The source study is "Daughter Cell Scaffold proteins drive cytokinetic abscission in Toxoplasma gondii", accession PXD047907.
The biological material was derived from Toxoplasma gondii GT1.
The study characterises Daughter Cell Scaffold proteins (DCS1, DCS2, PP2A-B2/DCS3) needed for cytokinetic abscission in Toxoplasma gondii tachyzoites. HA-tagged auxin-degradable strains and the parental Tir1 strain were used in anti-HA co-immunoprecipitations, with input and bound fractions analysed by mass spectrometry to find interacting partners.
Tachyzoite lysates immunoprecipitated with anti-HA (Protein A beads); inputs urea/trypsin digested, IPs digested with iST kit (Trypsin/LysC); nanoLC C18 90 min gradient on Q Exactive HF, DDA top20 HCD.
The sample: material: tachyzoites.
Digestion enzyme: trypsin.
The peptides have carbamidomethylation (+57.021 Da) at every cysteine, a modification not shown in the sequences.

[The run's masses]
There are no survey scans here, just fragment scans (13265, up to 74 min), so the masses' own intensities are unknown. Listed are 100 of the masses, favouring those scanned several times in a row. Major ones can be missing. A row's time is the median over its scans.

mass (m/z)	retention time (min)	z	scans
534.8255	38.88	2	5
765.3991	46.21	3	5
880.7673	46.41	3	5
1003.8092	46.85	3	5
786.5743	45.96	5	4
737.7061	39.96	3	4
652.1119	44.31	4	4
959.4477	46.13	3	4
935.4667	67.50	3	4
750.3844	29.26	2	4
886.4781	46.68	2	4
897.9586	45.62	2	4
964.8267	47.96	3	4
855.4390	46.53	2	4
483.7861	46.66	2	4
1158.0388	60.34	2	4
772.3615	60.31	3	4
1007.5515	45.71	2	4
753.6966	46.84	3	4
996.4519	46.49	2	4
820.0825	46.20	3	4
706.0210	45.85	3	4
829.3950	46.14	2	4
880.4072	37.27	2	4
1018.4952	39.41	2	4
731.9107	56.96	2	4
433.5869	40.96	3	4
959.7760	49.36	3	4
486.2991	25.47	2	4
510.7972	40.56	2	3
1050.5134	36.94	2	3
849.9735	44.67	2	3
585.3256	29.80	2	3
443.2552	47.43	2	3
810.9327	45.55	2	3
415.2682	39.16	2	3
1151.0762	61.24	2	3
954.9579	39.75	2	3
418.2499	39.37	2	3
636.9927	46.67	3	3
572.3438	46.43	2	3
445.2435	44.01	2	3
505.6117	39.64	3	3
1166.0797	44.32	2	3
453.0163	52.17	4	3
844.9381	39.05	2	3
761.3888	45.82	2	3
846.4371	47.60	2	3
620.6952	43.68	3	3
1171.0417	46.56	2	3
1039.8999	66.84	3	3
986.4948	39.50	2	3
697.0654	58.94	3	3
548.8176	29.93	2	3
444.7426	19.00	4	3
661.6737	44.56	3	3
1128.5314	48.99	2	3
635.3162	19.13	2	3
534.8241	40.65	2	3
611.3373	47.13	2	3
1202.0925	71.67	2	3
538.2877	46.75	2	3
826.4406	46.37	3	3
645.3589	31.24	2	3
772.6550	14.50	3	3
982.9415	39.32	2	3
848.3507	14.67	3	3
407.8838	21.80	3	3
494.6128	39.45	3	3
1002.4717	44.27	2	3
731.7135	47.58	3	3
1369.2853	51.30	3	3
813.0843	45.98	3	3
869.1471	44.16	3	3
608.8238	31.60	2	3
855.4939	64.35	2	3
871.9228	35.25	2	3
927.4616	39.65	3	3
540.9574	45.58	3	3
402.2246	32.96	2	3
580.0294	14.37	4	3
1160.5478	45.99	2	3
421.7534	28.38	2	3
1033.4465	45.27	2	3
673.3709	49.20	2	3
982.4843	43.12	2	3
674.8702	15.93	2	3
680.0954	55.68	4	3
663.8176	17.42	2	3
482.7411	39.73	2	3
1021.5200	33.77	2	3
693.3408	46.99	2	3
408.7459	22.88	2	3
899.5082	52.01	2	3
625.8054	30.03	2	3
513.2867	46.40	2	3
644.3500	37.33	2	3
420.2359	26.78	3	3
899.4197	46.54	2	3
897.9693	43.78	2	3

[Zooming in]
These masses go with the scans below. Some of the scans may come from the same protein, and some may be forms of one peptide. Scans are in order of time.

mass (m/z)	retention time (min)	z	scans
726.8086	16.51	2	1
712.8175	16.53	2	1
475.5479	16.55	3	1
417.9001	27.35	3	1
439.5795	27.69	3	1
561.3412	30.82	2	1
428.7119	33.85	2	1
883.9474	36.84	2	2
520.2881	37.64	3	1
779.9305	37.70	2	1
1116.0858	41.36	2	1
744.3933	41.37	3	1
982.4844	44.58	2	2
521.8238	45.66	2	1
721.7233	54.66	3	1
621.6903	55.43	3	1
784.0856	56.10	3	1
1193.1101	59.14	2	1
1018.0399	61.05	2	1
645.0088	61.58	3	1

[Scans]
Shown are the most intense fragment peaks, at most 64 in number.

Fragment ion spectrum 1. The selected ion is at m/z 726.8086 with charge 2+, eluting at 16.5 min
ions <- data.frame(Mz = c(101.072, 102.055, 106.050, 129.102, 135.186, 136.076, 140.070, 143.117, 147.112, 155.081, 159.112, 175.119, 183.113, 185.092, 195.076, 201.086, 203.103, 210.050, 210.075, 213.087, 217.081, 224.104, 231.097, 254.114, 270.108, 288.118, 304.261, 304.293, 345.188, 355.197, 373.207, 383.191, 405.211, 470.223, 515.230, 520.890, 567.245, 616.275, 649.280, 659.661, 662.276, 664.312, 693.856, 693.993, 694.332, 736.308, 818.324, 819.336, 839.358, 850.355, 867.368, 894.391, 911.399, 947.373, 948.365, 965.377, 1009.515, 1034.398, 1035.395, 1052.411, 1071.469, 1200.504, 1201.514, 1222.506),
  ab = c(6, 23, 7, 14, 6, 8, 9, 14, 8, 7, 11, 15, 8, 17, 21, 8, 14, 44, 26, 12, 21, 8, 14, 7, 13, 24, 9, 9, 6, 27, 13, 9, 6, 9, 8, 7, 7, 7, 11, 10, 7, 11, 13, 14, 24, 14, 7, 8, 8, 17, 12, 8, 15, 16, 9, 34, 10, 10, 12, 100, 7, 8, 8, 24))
Peak assignments:
106.050: y1
649.280: y5
736.308: y6
850.355: y7
965.377: y8
1052.411: y9
1222.506: y11
662.276: y12 2+
231.097: b2
288.118: b3
217.081: y2-H2O
947.373: y8-H2O
948.365: y8-NH3
1034.398: y9-H2O
1035.395: y9-NH3
213.087: b2-H2O
270.108: b3-H2O
383.191: b4-H2O
470.223: b5-H2O
1071.469: b10-H2O
1200.504: b11-H2O
102.055: a1
203.103: a2
1201.514: b11-H2O M+1
Proposed sequence: ETGLSDNSREEES
How sure: 99%

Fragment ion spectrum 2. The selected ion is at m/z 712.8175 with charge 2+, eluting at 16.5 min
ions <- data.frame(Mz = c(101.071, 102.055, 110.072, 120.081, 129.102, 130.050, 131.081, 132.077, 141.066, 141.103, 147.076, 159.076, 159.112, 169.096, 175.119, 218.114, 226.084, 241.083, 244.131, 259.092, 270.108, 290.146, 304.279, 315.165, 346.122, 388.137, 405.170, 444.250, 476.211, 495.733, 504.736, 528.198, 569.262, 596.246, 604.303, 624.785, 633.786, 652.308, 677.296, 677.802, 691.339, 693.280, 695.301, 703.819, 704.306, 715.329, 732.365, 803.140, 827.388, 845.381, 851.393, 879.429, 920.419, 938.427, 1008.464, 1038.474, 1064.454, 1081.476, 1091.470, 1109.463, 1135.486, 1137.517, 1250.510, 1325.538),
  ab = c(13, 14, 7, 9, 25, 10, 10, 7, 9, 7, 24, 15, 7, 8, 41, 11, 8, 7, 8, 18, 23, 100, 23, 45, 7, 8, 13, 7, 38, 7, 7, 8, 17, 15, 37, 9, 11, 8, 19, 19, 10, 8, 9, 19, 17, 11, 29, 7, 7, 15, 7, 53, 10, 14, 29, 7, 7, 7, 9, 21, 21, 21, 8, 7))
Peak assignments:
175.119: y1
290.146: y2
405.170: y3
476.211: y4
604.303: y5
732.365: y6
879.429: y7
1008.464: y8
504.736: y8 2+
1137.517: y9
569.262: y9 2+
633.786: y10 2+
677.296: y11 2+
159.076: b2
693.280: b6
1135.486: b10
1250.510: b11
715.329: y6-NH3
495.733: y8-H2O 2+
624.785: y10-H2O 2+
141.066: b2-H2O
270.108: b3-H2O
528.198: b5-H2O
131.081: a2
703.819: precursor-H2O 2+
704.306: precursor-NH3 2+
241.083: internal-EE-H2O
259.092: internal-EE
315.165: internal-KAD
346.122: internal-SEE
388.137: internal-EEE
101.071: immonium Q
102.055: immonium E
120.081: immonium F
677.802: y11 2+ M+1
Proposed sequence: ASEEEFQKADDR
How sure: 99%

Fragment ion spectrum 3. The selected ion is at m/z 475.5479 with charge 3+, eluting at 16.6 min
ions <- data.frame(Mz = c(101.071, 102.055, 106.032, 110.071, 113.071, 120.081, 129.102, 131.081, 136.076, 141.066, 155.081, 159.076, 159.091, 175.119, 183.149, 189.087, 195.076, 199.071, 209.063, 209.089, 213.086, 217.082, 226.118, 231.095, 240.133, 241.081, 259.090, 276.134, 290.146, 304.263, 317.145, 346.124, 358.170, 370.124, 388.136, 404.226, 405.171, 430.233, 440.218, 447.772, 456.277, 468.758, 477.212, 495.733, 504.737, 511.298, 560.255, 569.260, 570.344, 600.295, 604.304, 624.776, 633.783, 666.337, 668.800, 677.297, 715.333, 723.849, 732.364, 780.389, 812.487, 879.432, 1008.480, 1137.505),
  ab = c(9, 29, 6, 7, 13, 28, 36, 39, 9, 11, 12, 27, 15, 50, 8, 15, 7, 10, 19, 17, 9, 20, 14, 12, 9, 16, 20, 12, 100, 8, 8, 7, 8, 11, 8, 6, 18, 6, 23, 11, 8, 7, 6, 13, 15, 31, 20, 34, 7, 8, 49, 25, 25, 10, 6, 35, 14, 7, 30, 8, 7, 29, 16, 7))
The same neutral mass as scan 2, at another charge and at about the same time. The peaks in common include that scan's y6, y7, y8, y8 2+, y9, y9 2+, y10 2+ and y11 2+.
Peak assignments:
175.119: y1
290.146: y2
405.171: y3
604.304: y5
732.364: y6
879.432: y7
440.218: y7 2+
1008.480: y8
504.737: y8 2+
1137.505: y9
569.260: y9 2+
633.783: y10 2+
677.297: y11 2+
159.076: b2
715.333: y6-NH3
358.170: y6-NH3 2+
495.733: y8-H2O 2+
560.255: y9-H2O 2+
624.776: y10-H2O 2+
141.066: b2-H2O
131.081: a2
189.087: internal-SE-CO
199.071: internal-SE-H2O
217.082: internal-SE
231.095: internal-EE-CO
241.081: internal-EE-H2O
259.090: internal-EE
276.134: internal-FQ
346.124: internal-SEE
370.124: internal-EEE-H2O
388.136: internal-EEE
404.226: internal-FQK
101.071: immonium Q
102.055: immonium E
120.081: immonium F
Proposed sequence: ASEEEFQKADDR
How sure: 99%

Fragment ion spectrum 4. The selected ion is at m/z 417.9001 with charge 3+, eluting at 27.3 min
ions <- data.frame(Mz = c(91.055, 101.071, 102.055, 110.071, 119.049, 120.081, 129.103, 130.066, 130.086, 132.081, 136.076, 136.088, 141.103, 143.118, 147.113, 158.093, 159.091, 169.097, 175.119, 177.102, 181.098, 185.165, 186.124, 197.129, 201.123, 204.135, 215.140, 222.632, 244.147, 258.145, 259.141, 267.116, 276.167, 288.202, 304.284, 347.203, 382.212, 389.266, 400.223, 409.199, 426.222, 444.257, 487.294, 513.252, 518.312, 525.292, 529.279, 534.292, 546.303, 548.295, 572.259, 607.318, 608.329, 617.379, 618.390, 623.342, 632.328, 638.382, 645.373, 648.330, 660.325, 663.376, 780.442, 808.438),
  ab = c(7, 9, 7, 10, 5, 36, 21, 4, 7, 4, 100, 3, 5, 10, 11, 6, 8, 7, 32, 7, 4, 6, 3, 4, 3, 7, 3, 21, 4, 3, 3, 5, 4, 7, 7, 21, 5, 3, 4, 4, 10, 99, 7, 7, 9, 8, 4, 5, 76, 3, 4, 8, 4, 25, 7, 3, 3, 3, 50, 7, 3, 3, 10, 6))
Peak assignments:
175.119: y1
276.167: y2
347.203: y3
444.257: y4
222.632: y4 2+
607.318: y5
548.295: y9 2+
546.303: b4
645.373: b5
808.438: b6
158.093: y1-NH3
259.141: y2-NH3
529.279: b4-NH3
389.266: a3
518.312: a4
617.379: a5
780.442: a6
141.103: internal-PA-CO
169.097: internal-PA
102.055: immonium E
120.081: immonium F
136.076: immonium Y
Proposed sequence: RFIEVYPATR
How sure: 99%

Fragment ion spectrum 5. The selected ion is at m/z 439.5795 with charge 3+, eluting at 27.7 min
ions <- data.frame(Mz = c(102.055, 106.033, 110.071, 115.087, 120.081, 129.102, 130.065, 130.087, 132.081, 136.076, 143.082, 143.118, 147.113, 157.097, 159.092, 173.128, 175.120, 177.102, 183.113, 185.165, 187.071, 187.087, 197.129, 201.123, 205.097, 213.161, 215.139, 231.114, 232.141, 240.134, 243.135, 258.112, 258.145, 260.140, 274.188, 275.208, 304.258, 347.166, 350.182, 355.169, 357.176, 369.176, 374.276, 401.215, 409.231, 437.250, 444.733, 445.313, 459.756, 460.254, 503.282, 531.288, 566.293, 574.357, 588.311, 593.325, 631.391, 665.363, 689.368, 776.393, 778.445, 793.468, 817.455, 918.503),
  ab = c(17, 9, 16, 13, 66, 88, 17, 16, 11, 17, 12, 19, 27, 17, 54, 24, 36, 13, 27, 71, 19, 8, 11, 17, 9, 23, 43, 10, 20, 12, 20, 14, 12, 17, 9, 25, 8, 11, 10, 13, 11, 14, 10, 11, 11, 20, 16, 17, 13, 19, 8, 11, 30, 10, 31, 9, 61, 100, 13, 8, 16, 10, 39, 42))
Peak assignments:
147.113: y1
275.208: y2
374.276: y3
445.313: y4
574.357: y5
817.455: y7
409.231: y7 2+
918.503: y8
459.756: y8 2+
243.135: b2
129.102: y1-H2O
130.087: y1-NH3
215.139: a2
240.134: internal-GVT-H2O
258.145: internal-GVT
357.176: internal-GEAV
102.055: immonium E
159.092: immonium W
Proposed sequence: IEGVTWGEAVKK
How sure: 99%

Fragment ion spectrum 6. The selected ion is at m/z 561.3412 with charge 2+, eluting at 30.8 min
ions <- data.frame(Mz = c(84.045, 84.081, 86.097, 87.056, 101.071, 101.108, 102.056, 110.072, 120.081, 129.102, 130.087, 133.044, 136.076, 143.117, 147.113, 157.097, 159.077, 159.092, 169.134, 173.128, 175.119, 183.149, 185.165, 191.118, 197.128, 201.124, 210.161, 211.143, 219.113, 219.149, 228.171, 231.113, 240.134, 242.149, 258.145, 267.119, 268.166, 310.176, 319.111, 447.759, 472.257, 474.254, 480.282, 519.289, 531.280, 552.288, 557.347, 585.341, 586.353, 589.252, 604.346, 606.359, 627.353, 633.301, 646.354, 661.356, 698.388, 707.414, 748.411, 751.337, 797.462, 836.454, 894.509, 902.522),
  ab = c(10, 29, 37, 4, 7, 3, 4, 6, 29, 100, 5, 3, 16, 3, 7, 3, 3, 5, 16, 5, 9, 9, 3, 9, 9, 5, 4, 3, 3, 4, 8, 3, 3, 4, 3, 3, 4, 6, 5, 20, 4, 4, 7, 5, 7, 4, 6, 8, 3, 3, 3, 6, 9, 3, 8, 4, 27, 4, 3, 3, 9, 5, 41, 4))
Peak assignments:
147.113: y1
310.176: y2
480.282: y4
627.353: y5
698.388: y6
797.462: y7
894.509: y8
447.759: y8 2+
228.171: b2
129.102: y1-H2O
130.087: y1-NH3
210.161: b2-H2O
211.143: b2-NH3
101.108: a1
268.166: internal-PVA
472.257: internal-PVAFG
585.341: internal-PVAFGL
84.081: immonium K-NH3
86.097: immonium L/I
120.081: immonium F
136.076: immonium Y
Proposed sequence: KVPVAFGLYK
How sure: 99%

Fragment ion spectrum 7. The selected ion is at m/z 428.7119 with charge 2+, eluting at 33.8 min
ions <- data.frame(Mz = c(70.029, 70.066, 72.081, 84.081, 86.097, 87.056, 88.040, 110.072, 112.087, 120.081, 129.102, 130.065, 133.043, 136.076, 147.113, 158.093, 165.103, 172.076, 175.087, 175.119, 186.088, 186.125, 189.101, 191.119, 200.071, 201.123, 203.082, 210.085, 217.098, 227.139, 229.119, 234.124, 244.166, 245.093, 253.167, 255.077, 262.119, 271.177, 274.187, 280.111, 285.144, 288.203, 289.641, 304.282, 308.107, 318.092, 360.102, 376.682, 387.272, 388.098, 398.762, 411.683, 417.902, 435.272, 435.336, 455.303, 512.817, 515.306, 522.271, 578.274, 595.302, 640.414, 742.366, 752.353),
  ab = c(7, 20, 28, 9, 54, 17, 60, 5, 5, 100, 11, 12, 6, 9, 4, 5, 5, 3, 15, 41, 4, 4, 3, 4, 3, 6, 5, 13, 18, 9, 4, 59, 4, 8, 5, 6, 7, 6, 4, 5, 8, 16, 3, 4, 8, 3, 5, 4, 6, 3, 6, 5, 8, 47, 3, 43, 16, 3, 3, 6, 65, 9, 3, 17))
Peak assignments: -
Proposed sequence: no reliable match

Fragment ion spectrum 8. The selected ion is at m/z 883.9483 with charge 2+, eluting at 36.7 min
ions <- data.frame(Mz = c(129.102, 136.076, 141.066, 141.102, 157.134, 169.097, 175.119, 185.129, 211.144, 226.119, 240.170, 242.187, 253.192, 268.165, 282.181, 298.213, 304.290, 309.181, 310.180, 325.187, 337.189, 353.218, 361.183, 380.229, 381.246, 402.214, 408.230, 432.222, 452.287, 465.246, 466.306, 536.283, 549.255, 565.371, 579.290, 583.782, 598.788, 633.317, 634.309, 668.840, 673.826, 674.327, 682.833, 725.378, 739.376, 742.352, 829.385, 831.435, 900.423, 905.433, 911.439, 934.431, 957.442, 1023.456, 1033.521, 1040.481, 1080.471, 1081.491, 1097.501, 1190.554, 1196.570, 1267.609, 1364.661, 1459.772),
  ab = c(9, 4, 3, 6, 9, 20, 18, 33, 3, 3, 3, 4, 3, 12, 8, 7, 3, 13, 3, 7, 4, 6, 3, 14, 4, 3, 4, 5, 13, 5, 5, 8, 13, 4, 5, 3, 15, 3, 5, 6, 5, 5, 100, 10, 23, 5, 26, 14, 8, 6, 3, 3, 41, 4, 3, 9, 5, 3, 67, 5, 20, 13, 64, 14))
Peak assignments: -
Proposed sequence: no reliable match

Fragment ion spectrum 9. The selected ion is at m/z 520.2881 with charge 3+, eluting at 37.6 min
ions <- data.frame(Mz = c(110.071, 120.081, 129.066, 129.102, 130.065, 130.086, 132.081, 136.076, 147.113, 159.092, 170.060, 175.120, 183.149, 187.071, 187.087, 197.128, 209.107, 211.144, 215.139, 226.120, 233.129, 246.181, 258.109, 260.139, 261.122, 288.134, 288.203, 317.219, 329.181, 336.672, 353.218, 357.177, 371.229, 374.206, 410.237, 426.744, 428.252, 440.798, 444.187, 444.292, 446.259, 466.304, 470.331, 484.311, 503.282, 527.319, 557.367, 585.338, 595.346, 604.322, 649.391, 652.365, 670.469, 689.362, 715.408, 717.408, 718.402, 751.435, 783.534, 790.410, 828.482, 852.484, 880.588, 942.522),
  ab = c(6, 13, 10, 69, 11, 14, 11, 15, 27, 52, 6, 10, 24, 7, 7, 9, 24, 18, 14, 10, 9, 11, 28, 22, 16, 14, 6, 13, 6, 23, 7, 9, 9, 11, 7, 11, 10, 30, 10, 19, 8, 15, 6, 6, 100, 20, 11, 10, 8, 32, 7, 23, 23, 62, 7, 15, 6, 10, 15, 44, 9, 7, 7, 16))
Peak assignments:
147.113: y1
246.181: y2
317.219: y3
446.259: y4
503.282: y5
689.362: y6
790.410: y7
715.408: y13 2+
371.229: b3
484.311: b4
129.102: y1-H2O
130.086: y1-NH3
428.252: y4-H2O
336.672: y6-NH3 2+
353.218: b3-H2O
466.304: b4-H2O
595.346: b5-H2O
652.365: b6-H2O
751.435: b7-H2O
852.484: b8-H2O
426.744: b8-H2O 2+
215.139: a2
187.071: internal-EG
258.109: internal-GEA
260.139: internal-TW-CO
288.134: internal-TW
357.177: internal-GEAV
444.187: internal-WGEA
159.092: immonium W
Proposed sequence: EIKIEGVTWGEAVK
How sure: 99%
Likely co-fragmented peptide: IKPYLPQICGVIR, 3+, precursor 519.64. Ions: y1 175.120, y2 288.203, y4 444.292, y5 604.322, y6 717.408, y8 942.522

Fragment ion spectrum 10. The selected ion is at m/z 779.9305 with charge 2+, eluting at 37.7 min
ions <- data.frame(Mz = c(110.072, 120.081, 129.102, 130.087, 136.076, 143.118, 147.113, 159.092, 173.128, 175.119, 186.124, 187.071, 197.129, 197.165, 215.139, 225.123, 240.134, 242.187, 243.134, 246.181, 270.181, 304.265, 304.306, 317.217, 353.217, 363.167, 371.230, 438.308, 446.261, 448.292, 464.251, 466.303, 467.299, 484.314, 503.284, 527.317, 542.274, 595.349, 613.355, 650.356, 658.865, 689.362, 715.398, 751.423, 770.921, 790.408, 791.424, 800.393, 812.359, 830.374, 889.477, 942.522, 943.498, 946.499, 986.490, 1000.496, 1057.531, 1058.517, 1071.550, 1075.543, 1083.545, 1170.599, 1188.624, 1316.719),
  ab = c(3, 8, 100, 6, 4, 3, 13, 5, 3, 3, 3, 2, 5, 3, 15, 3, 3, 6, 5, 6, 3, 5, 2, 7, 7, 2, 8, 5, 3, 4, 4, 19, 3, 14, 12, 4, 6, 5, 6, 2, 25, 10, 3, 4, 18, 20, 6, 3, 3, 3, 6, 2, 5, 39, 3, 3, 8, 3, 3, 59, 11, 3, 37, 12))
The same neutral mass as scan 9, in a different charge state and at about the same time. Recurring here: scan 9's b4, y1, y2, y3, y4, y5, y6 and y7.
Peak assignments:
147.113: y1
246.181: y2
317.217: y3
446.261: y4
503.284: y5
689.362: y6
790.408: y7
889.477: y8
946.499: y9
1075.543: y10
1188.624: y11
1316.719: y12
658.865: y12 2+
243.134: b2
371.230: b3
484.314: b4
613.355: b5
129.102: y1-H2O
130.087: y1-NH3
1057.531: y10-H2O
1058.517: y10-NH3
650.356: y12-NH3 2+
225.123: b2-H2O
353.217: b3-H2O
466.303: b4-H2O
595.349: b5-H2O
215.139: a2
770.921: precursor-H2O 2+
187.071: internal-EG
242.187: internal-IK
159.092: immonium W
Proposed sequence: EIKIEGVTWGEAVK
How sure: 99%

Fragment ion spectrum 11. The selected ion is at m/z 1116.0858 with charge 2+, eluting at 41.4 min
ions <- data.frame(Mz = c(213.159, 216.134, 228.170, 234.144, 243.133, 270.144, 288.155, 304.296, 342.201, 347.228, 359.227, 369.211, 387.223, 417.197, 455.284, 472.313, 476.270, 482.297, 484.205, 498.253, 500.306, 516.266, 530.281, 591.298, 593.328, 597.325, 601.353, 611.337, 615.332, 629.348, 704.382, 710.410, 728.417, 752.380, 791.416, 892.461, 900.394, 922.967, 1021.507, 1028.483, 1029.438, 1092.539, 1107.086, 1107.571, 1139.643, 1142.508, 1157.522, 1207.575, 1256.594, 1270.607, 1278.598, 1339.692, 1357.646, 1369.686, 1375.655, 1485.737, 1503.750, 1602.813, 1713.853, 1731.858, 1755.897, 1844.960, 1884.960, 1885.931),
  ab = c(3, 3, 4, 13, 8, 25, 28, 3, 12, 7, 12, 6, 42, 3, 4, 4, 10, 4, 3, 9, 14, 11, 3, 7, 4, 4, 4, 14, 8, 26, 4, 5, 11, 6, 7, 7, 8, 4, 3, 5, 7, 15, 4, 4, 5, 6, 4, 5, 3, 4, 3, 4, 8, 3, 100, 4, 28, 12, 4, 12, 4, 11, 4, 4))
Peak assignments:
234.144: y2
347.228: y3
476.270: y4
591.298: y5
704.382: y6
791.416: y7
892.461: y8
1021.507: y9
1092.539: y10
1207.575: y11
1278.598: y12
1375.655: y13
1503.750: y14
752.380: y14 2+
1602.813: y15
1731.858: y16
1844.960: y17
922.967: y17 2+
288.155: b3
387.223: b4
500.306: b5
629.348: b6
728.417: b7
1755.897: b17
216.134: y2-H2O
1357.646: y13-H2O
1485.737: y14-H2O
1713.853: y16-H2O
270.144: b3-H2O
369.211: b4-H2O
482.297: b5-H2O
611.337: b6-H2O
710.410: b7-H2O
597.325: b12-NH3 2+
359.227: a4
472.313: a5
601.353: a6
1107.086: precursor-H2O 2+
1107.571: precursor-NH3 2+
213.159: internal-LV
228.170: internal-VK
243.133: internal-IE
342.201: internal-VIE
417.197: internal-TSLD
455.284: internal-LVIE
484.205: internal-PADAE
Proposed sequence: SSLVIEVKPADAETSLDEISK
How sure: 99%

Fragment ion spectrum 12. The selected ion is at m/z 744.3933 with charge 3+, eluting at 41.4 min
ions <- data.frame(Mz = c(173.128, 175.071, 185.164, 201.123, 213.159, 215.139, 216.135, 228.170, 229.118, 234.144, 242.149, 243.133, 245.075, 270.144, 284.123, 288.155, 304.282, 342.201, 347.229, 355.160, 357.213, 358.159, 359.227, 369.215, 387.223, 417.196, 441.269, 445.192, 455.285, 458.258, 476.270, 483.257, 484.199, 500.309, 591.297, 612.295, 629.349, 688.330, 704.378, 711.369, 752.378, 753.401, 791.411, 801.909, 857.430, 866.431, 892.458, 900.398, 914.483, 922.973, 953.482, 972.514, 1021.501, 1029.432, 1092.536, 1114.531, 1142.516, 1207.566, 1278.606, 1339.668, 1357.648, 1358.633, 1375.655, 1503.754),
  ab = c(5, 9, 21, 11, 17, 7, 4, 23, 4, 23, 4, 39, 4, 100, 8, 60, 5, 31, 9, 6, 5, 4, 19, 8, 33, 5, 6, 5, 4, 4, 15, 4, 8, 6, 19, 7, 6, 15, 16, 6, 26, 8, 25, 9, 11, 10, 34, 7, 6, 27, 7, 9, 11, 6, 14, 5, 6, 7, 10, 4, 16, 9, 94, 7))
The same neutral mass as scan 11, in a different charge state and at about the same time. The peaks in common include that scan's y9, y10, y11, y12, y13, y14, y14 2+ and y17 2+.
Peak assignments:
234.144: y2
347.229: y3
476.270: y4
591.297: y5
704.378: y6
791.411: y7
892.458: y8
1021.501: y9
1092.536: y10
1207.566: y11
1278.606: y12
1375.655: y13
688.330: y13 2+
1503.754: y14
752.378: y14 2+
801.909: y15 2+
866.431: y16 2+
922.973: y17 2+
972.514: y18 2+
175.071: b2
288.155: b3
387.223: b4
500.309: b5
629.349: b6
216.135: y2-H2O
458.258: y4-H2O
1357.648: y13-H2O
1358.633: y13-NH3
857.430: y16-H2O 2+
270.144: b3-H2O
369.215: b4-H2O
359.227: a4
173.128: internal-SL-CO
185.164: internal-LV-CO
201.123: internal-SL
213.159: internal-LV
215.139: internal-IE-CO
228.170: internal-VK
229.118: internal-EV
243.133: internal-IE
245.075: internal-DE
284.123: internal-PAD
342.201: internal-VIE
355.160: internal-PADA
357.213: internal-EVK
358.159: internal-LDE
417.196: internal-TSLD
441.269: internal-VIEV
445.192: internal-SLDE
455.285: internal-LVIE
484.199: internal-PADAE
Proposed sequence: SSLVIEVKPADAETSLDEISK
How sure: 99%

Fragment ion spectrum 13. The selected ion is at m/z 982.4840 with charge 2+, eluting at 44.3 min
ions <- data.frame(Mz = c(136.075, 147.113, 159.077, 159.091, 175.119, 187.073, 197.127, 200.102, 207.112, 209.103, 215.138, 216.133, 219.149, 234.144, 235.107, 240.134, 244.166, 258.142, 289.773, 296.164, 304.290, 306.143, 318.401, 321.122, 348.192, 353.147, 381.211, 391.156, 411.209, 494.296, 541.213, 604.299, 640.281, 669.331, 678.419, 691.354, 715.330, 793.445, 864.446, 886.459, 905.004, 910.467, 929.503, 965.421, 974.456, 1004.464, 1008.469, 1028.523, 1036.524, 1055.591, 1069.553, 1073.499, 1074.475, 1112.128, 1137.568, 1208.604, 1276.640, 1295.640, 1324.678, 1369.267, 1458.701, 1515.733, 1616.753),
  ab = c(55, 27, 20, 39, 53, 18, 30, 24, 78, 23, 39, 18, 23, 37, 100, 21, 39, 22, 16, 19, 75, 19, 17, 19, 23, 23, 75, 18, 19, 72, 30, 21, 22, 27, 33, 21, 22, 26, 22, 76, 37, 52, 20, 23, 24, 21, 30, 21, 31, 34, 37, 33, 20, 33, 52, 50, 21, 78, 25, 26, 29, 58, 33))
Peak assignments:
147.113: y1
234.144: y2
381.211: y3
494.296: y4
678.419: y6
793.445: y7
1036.524: y9
1137.568: y10
1208.604: y11
1295.640: y12
1458.701: y13
1515.733: y14
1616.753: y15
235.107: b2
348.192: b3
669.331: b6
216.133: y2-H2O
207.112: a2
159.077: internal-TG
187.073: internal-DA
197.127: internal-IT-H2O
215.138: internal-IT
136.075: immonium Y
Proposed sequence: SFITGYSATQDDAIIFSK
How sure: 99%

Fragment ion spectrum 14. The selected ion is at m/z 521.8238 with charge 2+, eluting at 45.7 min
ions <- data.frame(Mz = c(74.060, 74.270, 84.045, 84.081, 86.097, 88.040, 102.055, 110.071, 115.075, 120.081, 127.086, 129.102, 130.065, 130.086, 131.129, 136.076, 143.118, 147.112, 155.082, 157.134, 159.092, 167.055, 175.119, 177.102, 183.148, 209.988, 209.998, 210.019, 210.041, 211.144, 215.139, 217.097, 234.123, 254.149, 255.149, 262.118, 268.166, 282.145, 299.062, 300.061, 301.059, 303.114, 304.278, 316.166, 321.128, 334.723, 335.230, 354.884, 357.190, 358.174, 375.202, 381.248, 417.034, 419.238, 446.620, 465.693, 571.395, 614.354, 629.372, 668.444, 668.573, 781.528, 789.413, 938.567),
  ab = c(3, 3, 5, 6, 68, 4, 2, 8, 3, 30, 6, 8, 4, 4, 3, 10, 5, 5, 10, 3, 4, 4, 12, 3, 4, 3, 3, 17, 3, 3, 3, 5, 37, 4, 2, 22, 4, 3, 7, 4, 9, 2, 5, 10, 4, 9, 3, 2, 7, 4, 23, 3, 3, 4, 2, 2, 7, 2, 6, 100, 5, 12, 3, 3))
Peak assignments:
175.119: y1
571.395: y5
668.444: y6
334.723: y6 2+
781.528: y7
262.118: b2
375.202: b3
357.190: b3-H2O
358.174: b3-NH3
234.123: a2
127.086: internal-PG-CO
155.082: internal-PG
183.148: internal-LP-CO
211.144: internal-LP
268.166: internal-LPG
381.248: internal-LPGL
86.097: immonium L/I
120.081: immonium F
Proposed sequence: NFLPGLLLR
How sure: 95%

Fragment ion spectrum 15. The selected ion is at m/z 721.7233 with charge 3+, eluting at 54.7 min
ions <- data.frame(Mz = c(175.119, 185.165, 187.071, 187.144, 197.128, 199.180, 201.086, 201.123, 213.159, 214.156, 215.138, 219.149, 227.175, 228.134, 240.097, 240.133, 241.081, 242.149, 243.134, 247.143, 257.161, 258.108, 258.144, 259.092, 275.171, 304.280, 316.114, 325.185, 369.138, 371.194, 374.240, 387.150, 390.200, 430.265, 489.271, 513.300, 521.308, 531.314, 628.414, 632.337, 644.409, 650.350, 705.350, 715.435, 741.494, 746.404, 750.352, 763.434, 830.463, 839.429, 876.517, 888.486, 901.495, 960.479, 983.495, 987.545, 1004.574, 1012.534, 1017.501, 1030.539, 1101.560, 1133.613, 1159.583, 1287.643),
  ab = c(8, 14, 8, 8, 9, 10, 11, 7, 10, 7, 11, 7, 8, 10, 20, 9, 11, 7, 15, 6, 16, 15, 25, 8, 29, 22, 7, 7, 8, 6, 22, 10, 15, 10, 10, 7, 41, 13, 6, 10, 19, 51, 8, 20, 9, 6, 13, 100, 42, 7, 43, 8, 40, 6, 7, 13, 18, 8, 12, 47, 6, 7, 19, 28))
Peak assignments:
275.171: y2
374.240: y3
521.308: y4
650.350: y5
763.434: y6
876.517: y7
1004.574: y8
1133.613: y9
430.265: b4
531.314: b5
715.435: b7
830.463: b8
901.495: b9
1030.539: b10
1159.583: b11
1287.643: b12
257.161: y2-H2O
258.144: y2-NH3
632.337: y5-H2O
746.404: y6-NH3
987.545: y8-NH3
513.300: b5-H2O
1012.534: b10-H2O
187.071: internal-AD
187.144: internal-TL-CO
197.128: internal-TL-H2O
199.180: internal-IL-CO
201.086: internal-AE
214.156: internal-QI-CO
215.138: internal-TL
219.149: internal-FV-CO
227.175: internal-IL
228.134: internal-VQ
240.097: internal-EQ-H2O
241.081: internal-EE-H2O
242.149: internal-QI
243.134: internal-LE
247.143: internal-FV
258.108: internal-EQ
259.092: internal-EE
316.114: internal-DAE
369.138: internal-EEQ-H2O
371.194: internal-EQI
387.150: internal-EEQ
390.200: internal-LEF
489.271: internal-LEFV
Proposed sequence: KSTLTLADAEEQILEFVQK
How sure: 99%

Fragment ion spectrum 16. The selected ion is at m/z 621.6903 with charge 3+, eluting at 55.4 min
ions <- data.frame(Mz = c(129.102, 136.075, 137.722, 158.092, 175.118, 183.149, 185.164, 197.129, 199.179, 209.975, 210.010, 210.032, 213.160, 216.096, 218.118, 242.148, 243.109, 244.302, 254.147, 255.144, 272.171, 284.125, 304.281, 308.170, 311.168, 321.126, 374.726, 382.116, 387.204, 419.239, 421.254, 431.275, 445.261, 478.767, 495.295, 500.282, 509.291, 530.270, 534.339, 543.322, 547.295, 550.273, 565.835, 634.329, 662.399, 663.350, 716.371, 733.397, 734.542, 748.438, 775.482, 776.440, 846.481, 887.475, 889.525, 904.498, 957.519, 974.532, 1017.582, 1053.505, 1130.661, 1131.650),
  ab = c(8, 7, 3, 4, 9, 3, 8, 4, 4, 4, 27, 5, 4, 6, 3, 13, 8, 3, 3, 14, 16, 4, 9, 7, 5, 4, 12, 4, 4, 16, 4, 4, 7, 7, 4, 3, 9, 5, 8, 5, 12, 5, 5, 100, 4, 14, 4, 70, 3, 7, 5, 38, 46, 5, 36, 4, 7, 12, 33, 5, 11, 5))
Peak assignments:
175.118: y1
272.171: y2
419.239: y3
547.295: y4
634.329: y5
733.397: y6
846.481: y7
974.532: y8
243.109: b3
550.273: b6
663.350: b7
776.440: b8
889.525: b9
445.261: b9 2+
1017.582: b10
509.291: b10 2+
1130.661: b11
565.835: b11 2+
158.092: y1-NH3
255.144: y2-NH3
530.270: y4-NH3
716.371: y6-NH3
957.519: y8-NH3
478.767: y8-H2O 2+
500.282: b10-H2O 2+
185.164: internal-LV-CO
213.160: internal-LV
216.096: internal-SQ
242.148: internal-QL
308.170: internal-LGH
421.254: internal-LGHL
Proposed sequence: GGQLGHLLLQLVSQFPR
How sure: 99%

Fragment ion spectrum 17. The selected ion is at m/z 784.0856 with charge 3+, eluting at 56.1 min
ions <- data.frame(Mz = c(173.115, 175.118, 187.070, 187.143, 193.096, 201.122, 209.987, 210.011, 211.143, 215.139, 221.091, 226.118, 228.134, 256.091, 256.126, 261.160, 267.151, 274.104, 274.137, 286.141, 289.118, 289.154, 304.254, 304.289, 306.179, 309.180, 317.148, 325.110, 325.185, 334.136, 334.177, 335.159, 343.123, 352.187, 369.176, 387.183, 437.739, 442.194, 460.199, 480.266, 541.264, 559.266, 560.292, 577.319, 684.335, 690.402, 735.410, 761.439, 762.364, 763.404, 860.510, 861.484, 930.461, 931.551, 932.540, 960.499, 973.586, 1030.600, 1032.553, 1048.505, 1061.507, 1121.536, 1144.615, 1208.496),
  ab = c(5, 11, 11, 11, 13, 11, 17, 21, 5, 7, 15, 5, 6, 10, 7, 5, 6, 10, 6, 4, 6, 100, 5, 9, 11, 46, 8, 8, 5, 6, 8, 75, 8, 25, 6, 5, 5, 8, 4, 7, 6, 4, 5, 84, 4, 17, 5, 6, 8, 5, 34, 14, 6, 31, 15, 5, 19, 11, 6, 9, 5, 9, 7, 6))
Peak assignments:
175.118: y1
480.266: y4
577.319: y5
690.402: y6
860.510: y8
931.551: y9
1030.600: y10
187.070: b2
274.104: b3
460.199: b5
559.266: b6
560.292: y5-NH3
256.091: b3-H2O
343.123: b4-H2O
442.194: b5-H2O
541.264: b6-H2O
228.134: internal-VAG
256.126: internal-SSV-H2O
274.137: internal-SSV
Proposed sequence: ADSSVVVQYEELVAGLLPPHAR
How sure: 99%

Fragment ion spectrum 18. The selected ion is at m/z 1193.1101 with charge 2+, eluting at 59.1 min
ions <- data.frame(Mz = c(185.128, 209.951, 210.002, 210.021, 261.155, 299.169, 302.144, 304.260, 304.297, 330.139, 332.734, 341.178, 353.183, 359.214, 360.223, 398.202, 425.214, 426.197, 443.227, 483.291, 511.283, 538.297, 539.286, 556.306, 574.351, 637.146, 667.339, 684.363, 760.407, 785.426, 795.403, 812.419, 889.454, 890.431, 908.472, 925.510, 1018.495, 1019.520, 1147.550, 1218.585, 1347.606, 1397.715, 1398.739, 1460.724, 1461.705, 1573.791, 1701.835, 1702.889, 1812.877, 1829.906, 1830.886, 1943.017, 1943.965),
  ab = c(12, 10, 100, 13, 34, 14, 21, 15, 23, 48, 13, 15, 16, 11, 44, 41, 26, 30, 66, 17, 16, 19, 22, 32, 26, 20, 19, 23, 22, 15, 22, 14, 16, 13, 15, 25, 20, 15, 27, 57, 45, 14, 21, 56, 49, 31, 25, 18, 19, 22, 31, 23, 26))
Peak assignments:
261.155: y2
360.223: y3
574.351: y5
760.407: y7
889.454: y8
1018.495: y9
1147.550: y10
1218.585: y11
1347.606: y12
1460.724: y13
1573.791: y14
1701.835: y15
1829.906: y16
1943.017: y17
330.139: b4
443.227: b5
556.306: b6
684.363: b7
812.419: b8
925.510: b9
1812.877: y16-NH3
1019.520: y18-H2O 2+
425.214: b5-H2O
426.197: b5-NH3
538.297: b6-H2O
539.286: b6-NH3
667.339: b7-NH3
795.403: b8-NH3
908.472: b9-NH3
302.144: a4
185.128: internal-AL
299.169: internal-NAL
483.291: internal-LIQQ
Proposed sequence: GSNALIQQLLEAEEEADTIVNK
How sure: 99%

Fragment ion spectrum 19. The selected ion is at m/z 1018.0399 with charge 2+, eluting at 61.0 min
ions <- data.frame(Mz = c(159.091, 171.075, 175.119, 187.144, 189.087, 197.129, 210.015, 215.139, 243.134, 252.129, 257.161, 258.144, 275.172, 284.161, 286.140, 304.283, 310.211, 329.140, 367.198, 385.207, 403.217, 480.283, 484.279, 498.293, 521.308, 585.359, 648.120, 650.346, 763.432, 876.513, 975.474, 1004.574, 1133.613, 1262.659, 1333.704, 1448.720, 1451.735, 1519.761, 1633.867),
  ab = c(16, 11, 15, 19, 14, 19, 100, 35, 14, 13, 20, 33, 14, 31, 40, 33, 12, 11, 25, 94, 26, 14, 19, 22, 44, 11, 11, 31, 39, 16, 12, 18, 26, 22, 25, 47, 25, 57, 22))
Compared with scan 15, the neutral mass is about 128.08 Da lighter. Shared peaks include scan 15's y2, y4, y5, y6, y7, y8 and y9.
Peak assignments:
275.172: y2
521.308: y4
650.346: y5
763.432: y6
876.513: y7
1004.574: y8
1133.613: y9
1262.659: y10
1333.704: y11
1448.720: y12
1519.761: y13
189.087: b2
403.217: b4
257.161: y2-H2O
258.144: y2-NH3
171.075: b2-H2O
284.161: b3-H2O
385.207: b4-H2O
498.293: b5-H2O
187.144: internal-TL-CO
197.129: internal-TL-H2O
215.139: internal-TL
243.134: internal-LE
Proposed sequence: STLTLADAEEQILEFVQK
How sure: 99%

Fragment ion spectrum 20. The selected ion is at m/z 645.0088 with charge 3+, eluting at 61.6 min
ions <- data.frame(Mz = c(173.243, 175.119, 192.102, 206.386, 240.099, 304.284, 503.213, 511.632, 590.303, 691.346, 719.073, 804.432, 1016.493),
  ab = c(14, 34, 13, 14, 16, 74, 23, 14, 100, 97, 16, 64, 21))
Peak assignments:
175.119: y1
590.303: y5
691.346: y6
804.432: y7
1016.493: b10
Proposed sequence: GPFASSVIEQLLTGTAWR
How sure: 90%

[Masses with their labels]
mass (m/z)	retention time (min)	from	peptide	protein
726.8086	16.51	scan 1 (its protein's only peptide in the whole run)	ETGLSDNSREEES	Leucine rich repeat-containing protein (S7UFW7) (rests on one peptide)
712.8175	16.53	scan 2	ASEEEFQKADDR	RNA recognition motif-containing protein (S7URE6)
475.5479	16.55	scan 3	ASEEEFQKADDR	RNA recognition motif-containing protein (S7URE6)
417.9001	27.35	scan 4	RFIEVYPATR	RNA recognition motif-containing protein (S7URE6)
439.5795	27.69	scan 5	IEGVTWGEAVKK	EF-1 guanine nucleotide exchange domain-containing protein (S7UX25)
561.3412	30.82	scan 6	KVPVAFGLYK	EF-1 guanine nucleotide exchange domain-containing protein (S7UX25)
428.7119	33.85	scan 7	unlabelled	-
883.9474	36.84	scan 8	unlabelled	-
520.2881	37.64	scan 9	EIKIEGVTWGEAVK	EF-1 guanine nucleotide exchange domain-containing protein (S7UX25)
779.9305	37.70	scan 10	EIKIEGVTWGEAVK	EF-1 guanine nucleotide exchange domain-containing protein (S7UX25)
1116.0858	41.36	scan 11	SSLVIEVKPADAETSLDEISK	EF-1 guanine nucleotide exchange domain-containing protein (S7UX25)
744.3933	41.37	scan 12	SSLVIEVKPADAETSLDEISK	EF-1 guanine nucleotide exchange domain-containing protein (S7UX25)
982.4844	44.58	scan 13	SFITGYSATQDDAIIFSK	EF-1 guanine nucleotide exchange domain-containing protein (S7UX25)
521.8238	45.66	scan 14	NFLPGLLLR	Uncharacterized protein (S7VVJ4)
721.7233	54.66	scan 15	KSTLTLADAEEQILEFVQK	Small nuclease (S7W7Y6)
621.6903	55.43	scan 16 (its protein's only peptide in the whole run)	GGQLGHLLLQLVSQFPR	HEAT repeat-containing protein (S7VYE5) (rests on one peptide)
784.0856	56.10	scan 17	ADSSVVVQYEELVAGLLPPHAR	Uncharacterized protein (S7VVJ4)
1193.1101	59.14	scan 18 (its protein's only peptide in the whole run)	GSNALIQQLLEAEEEADTIVNK	V-type proton ATPase subunit G (A0A125YRR8) (rests on one peptide)
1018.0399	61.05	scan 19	STLTLADAEEQILEFVQK	Small nuclease (S7W7Y6)
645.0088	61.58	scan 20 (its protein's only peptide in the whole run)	GPFASSVIEQLLTGTAWR	MRP family domain-containing protein (S7UJI4) (rests on one peptide)

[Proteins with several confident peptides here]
- Scans 2, 3 and 4: 2 peptides of RNA recognition motif-containing protein (TGGT1_236540, S7URE6). These scans cover residues 129-140 and 236-245 of its 508 residues.
- Scans 5, 6, 9, 10, 11, 12 and 13: 5 peptides of EF-1 guanine nucleotide exchange domain-containing protein (TGGT1_226410, S7UX25). These scans cover residues 112-129, 215-235 and 239-262 of its 328 residues.
- Scans 14 and 17: 2 peptides of Uncharacterized protein (TGGT1_254300, S7VVJ4). These scans cover residues 39-60 and 1393-1401 of its 1776 residues.
- Scans 15 and 19: 2 peptides of Small nuclease (TGGT1_310060, S7W7Y6). These scans cover residues 261-279 of its 367 residues.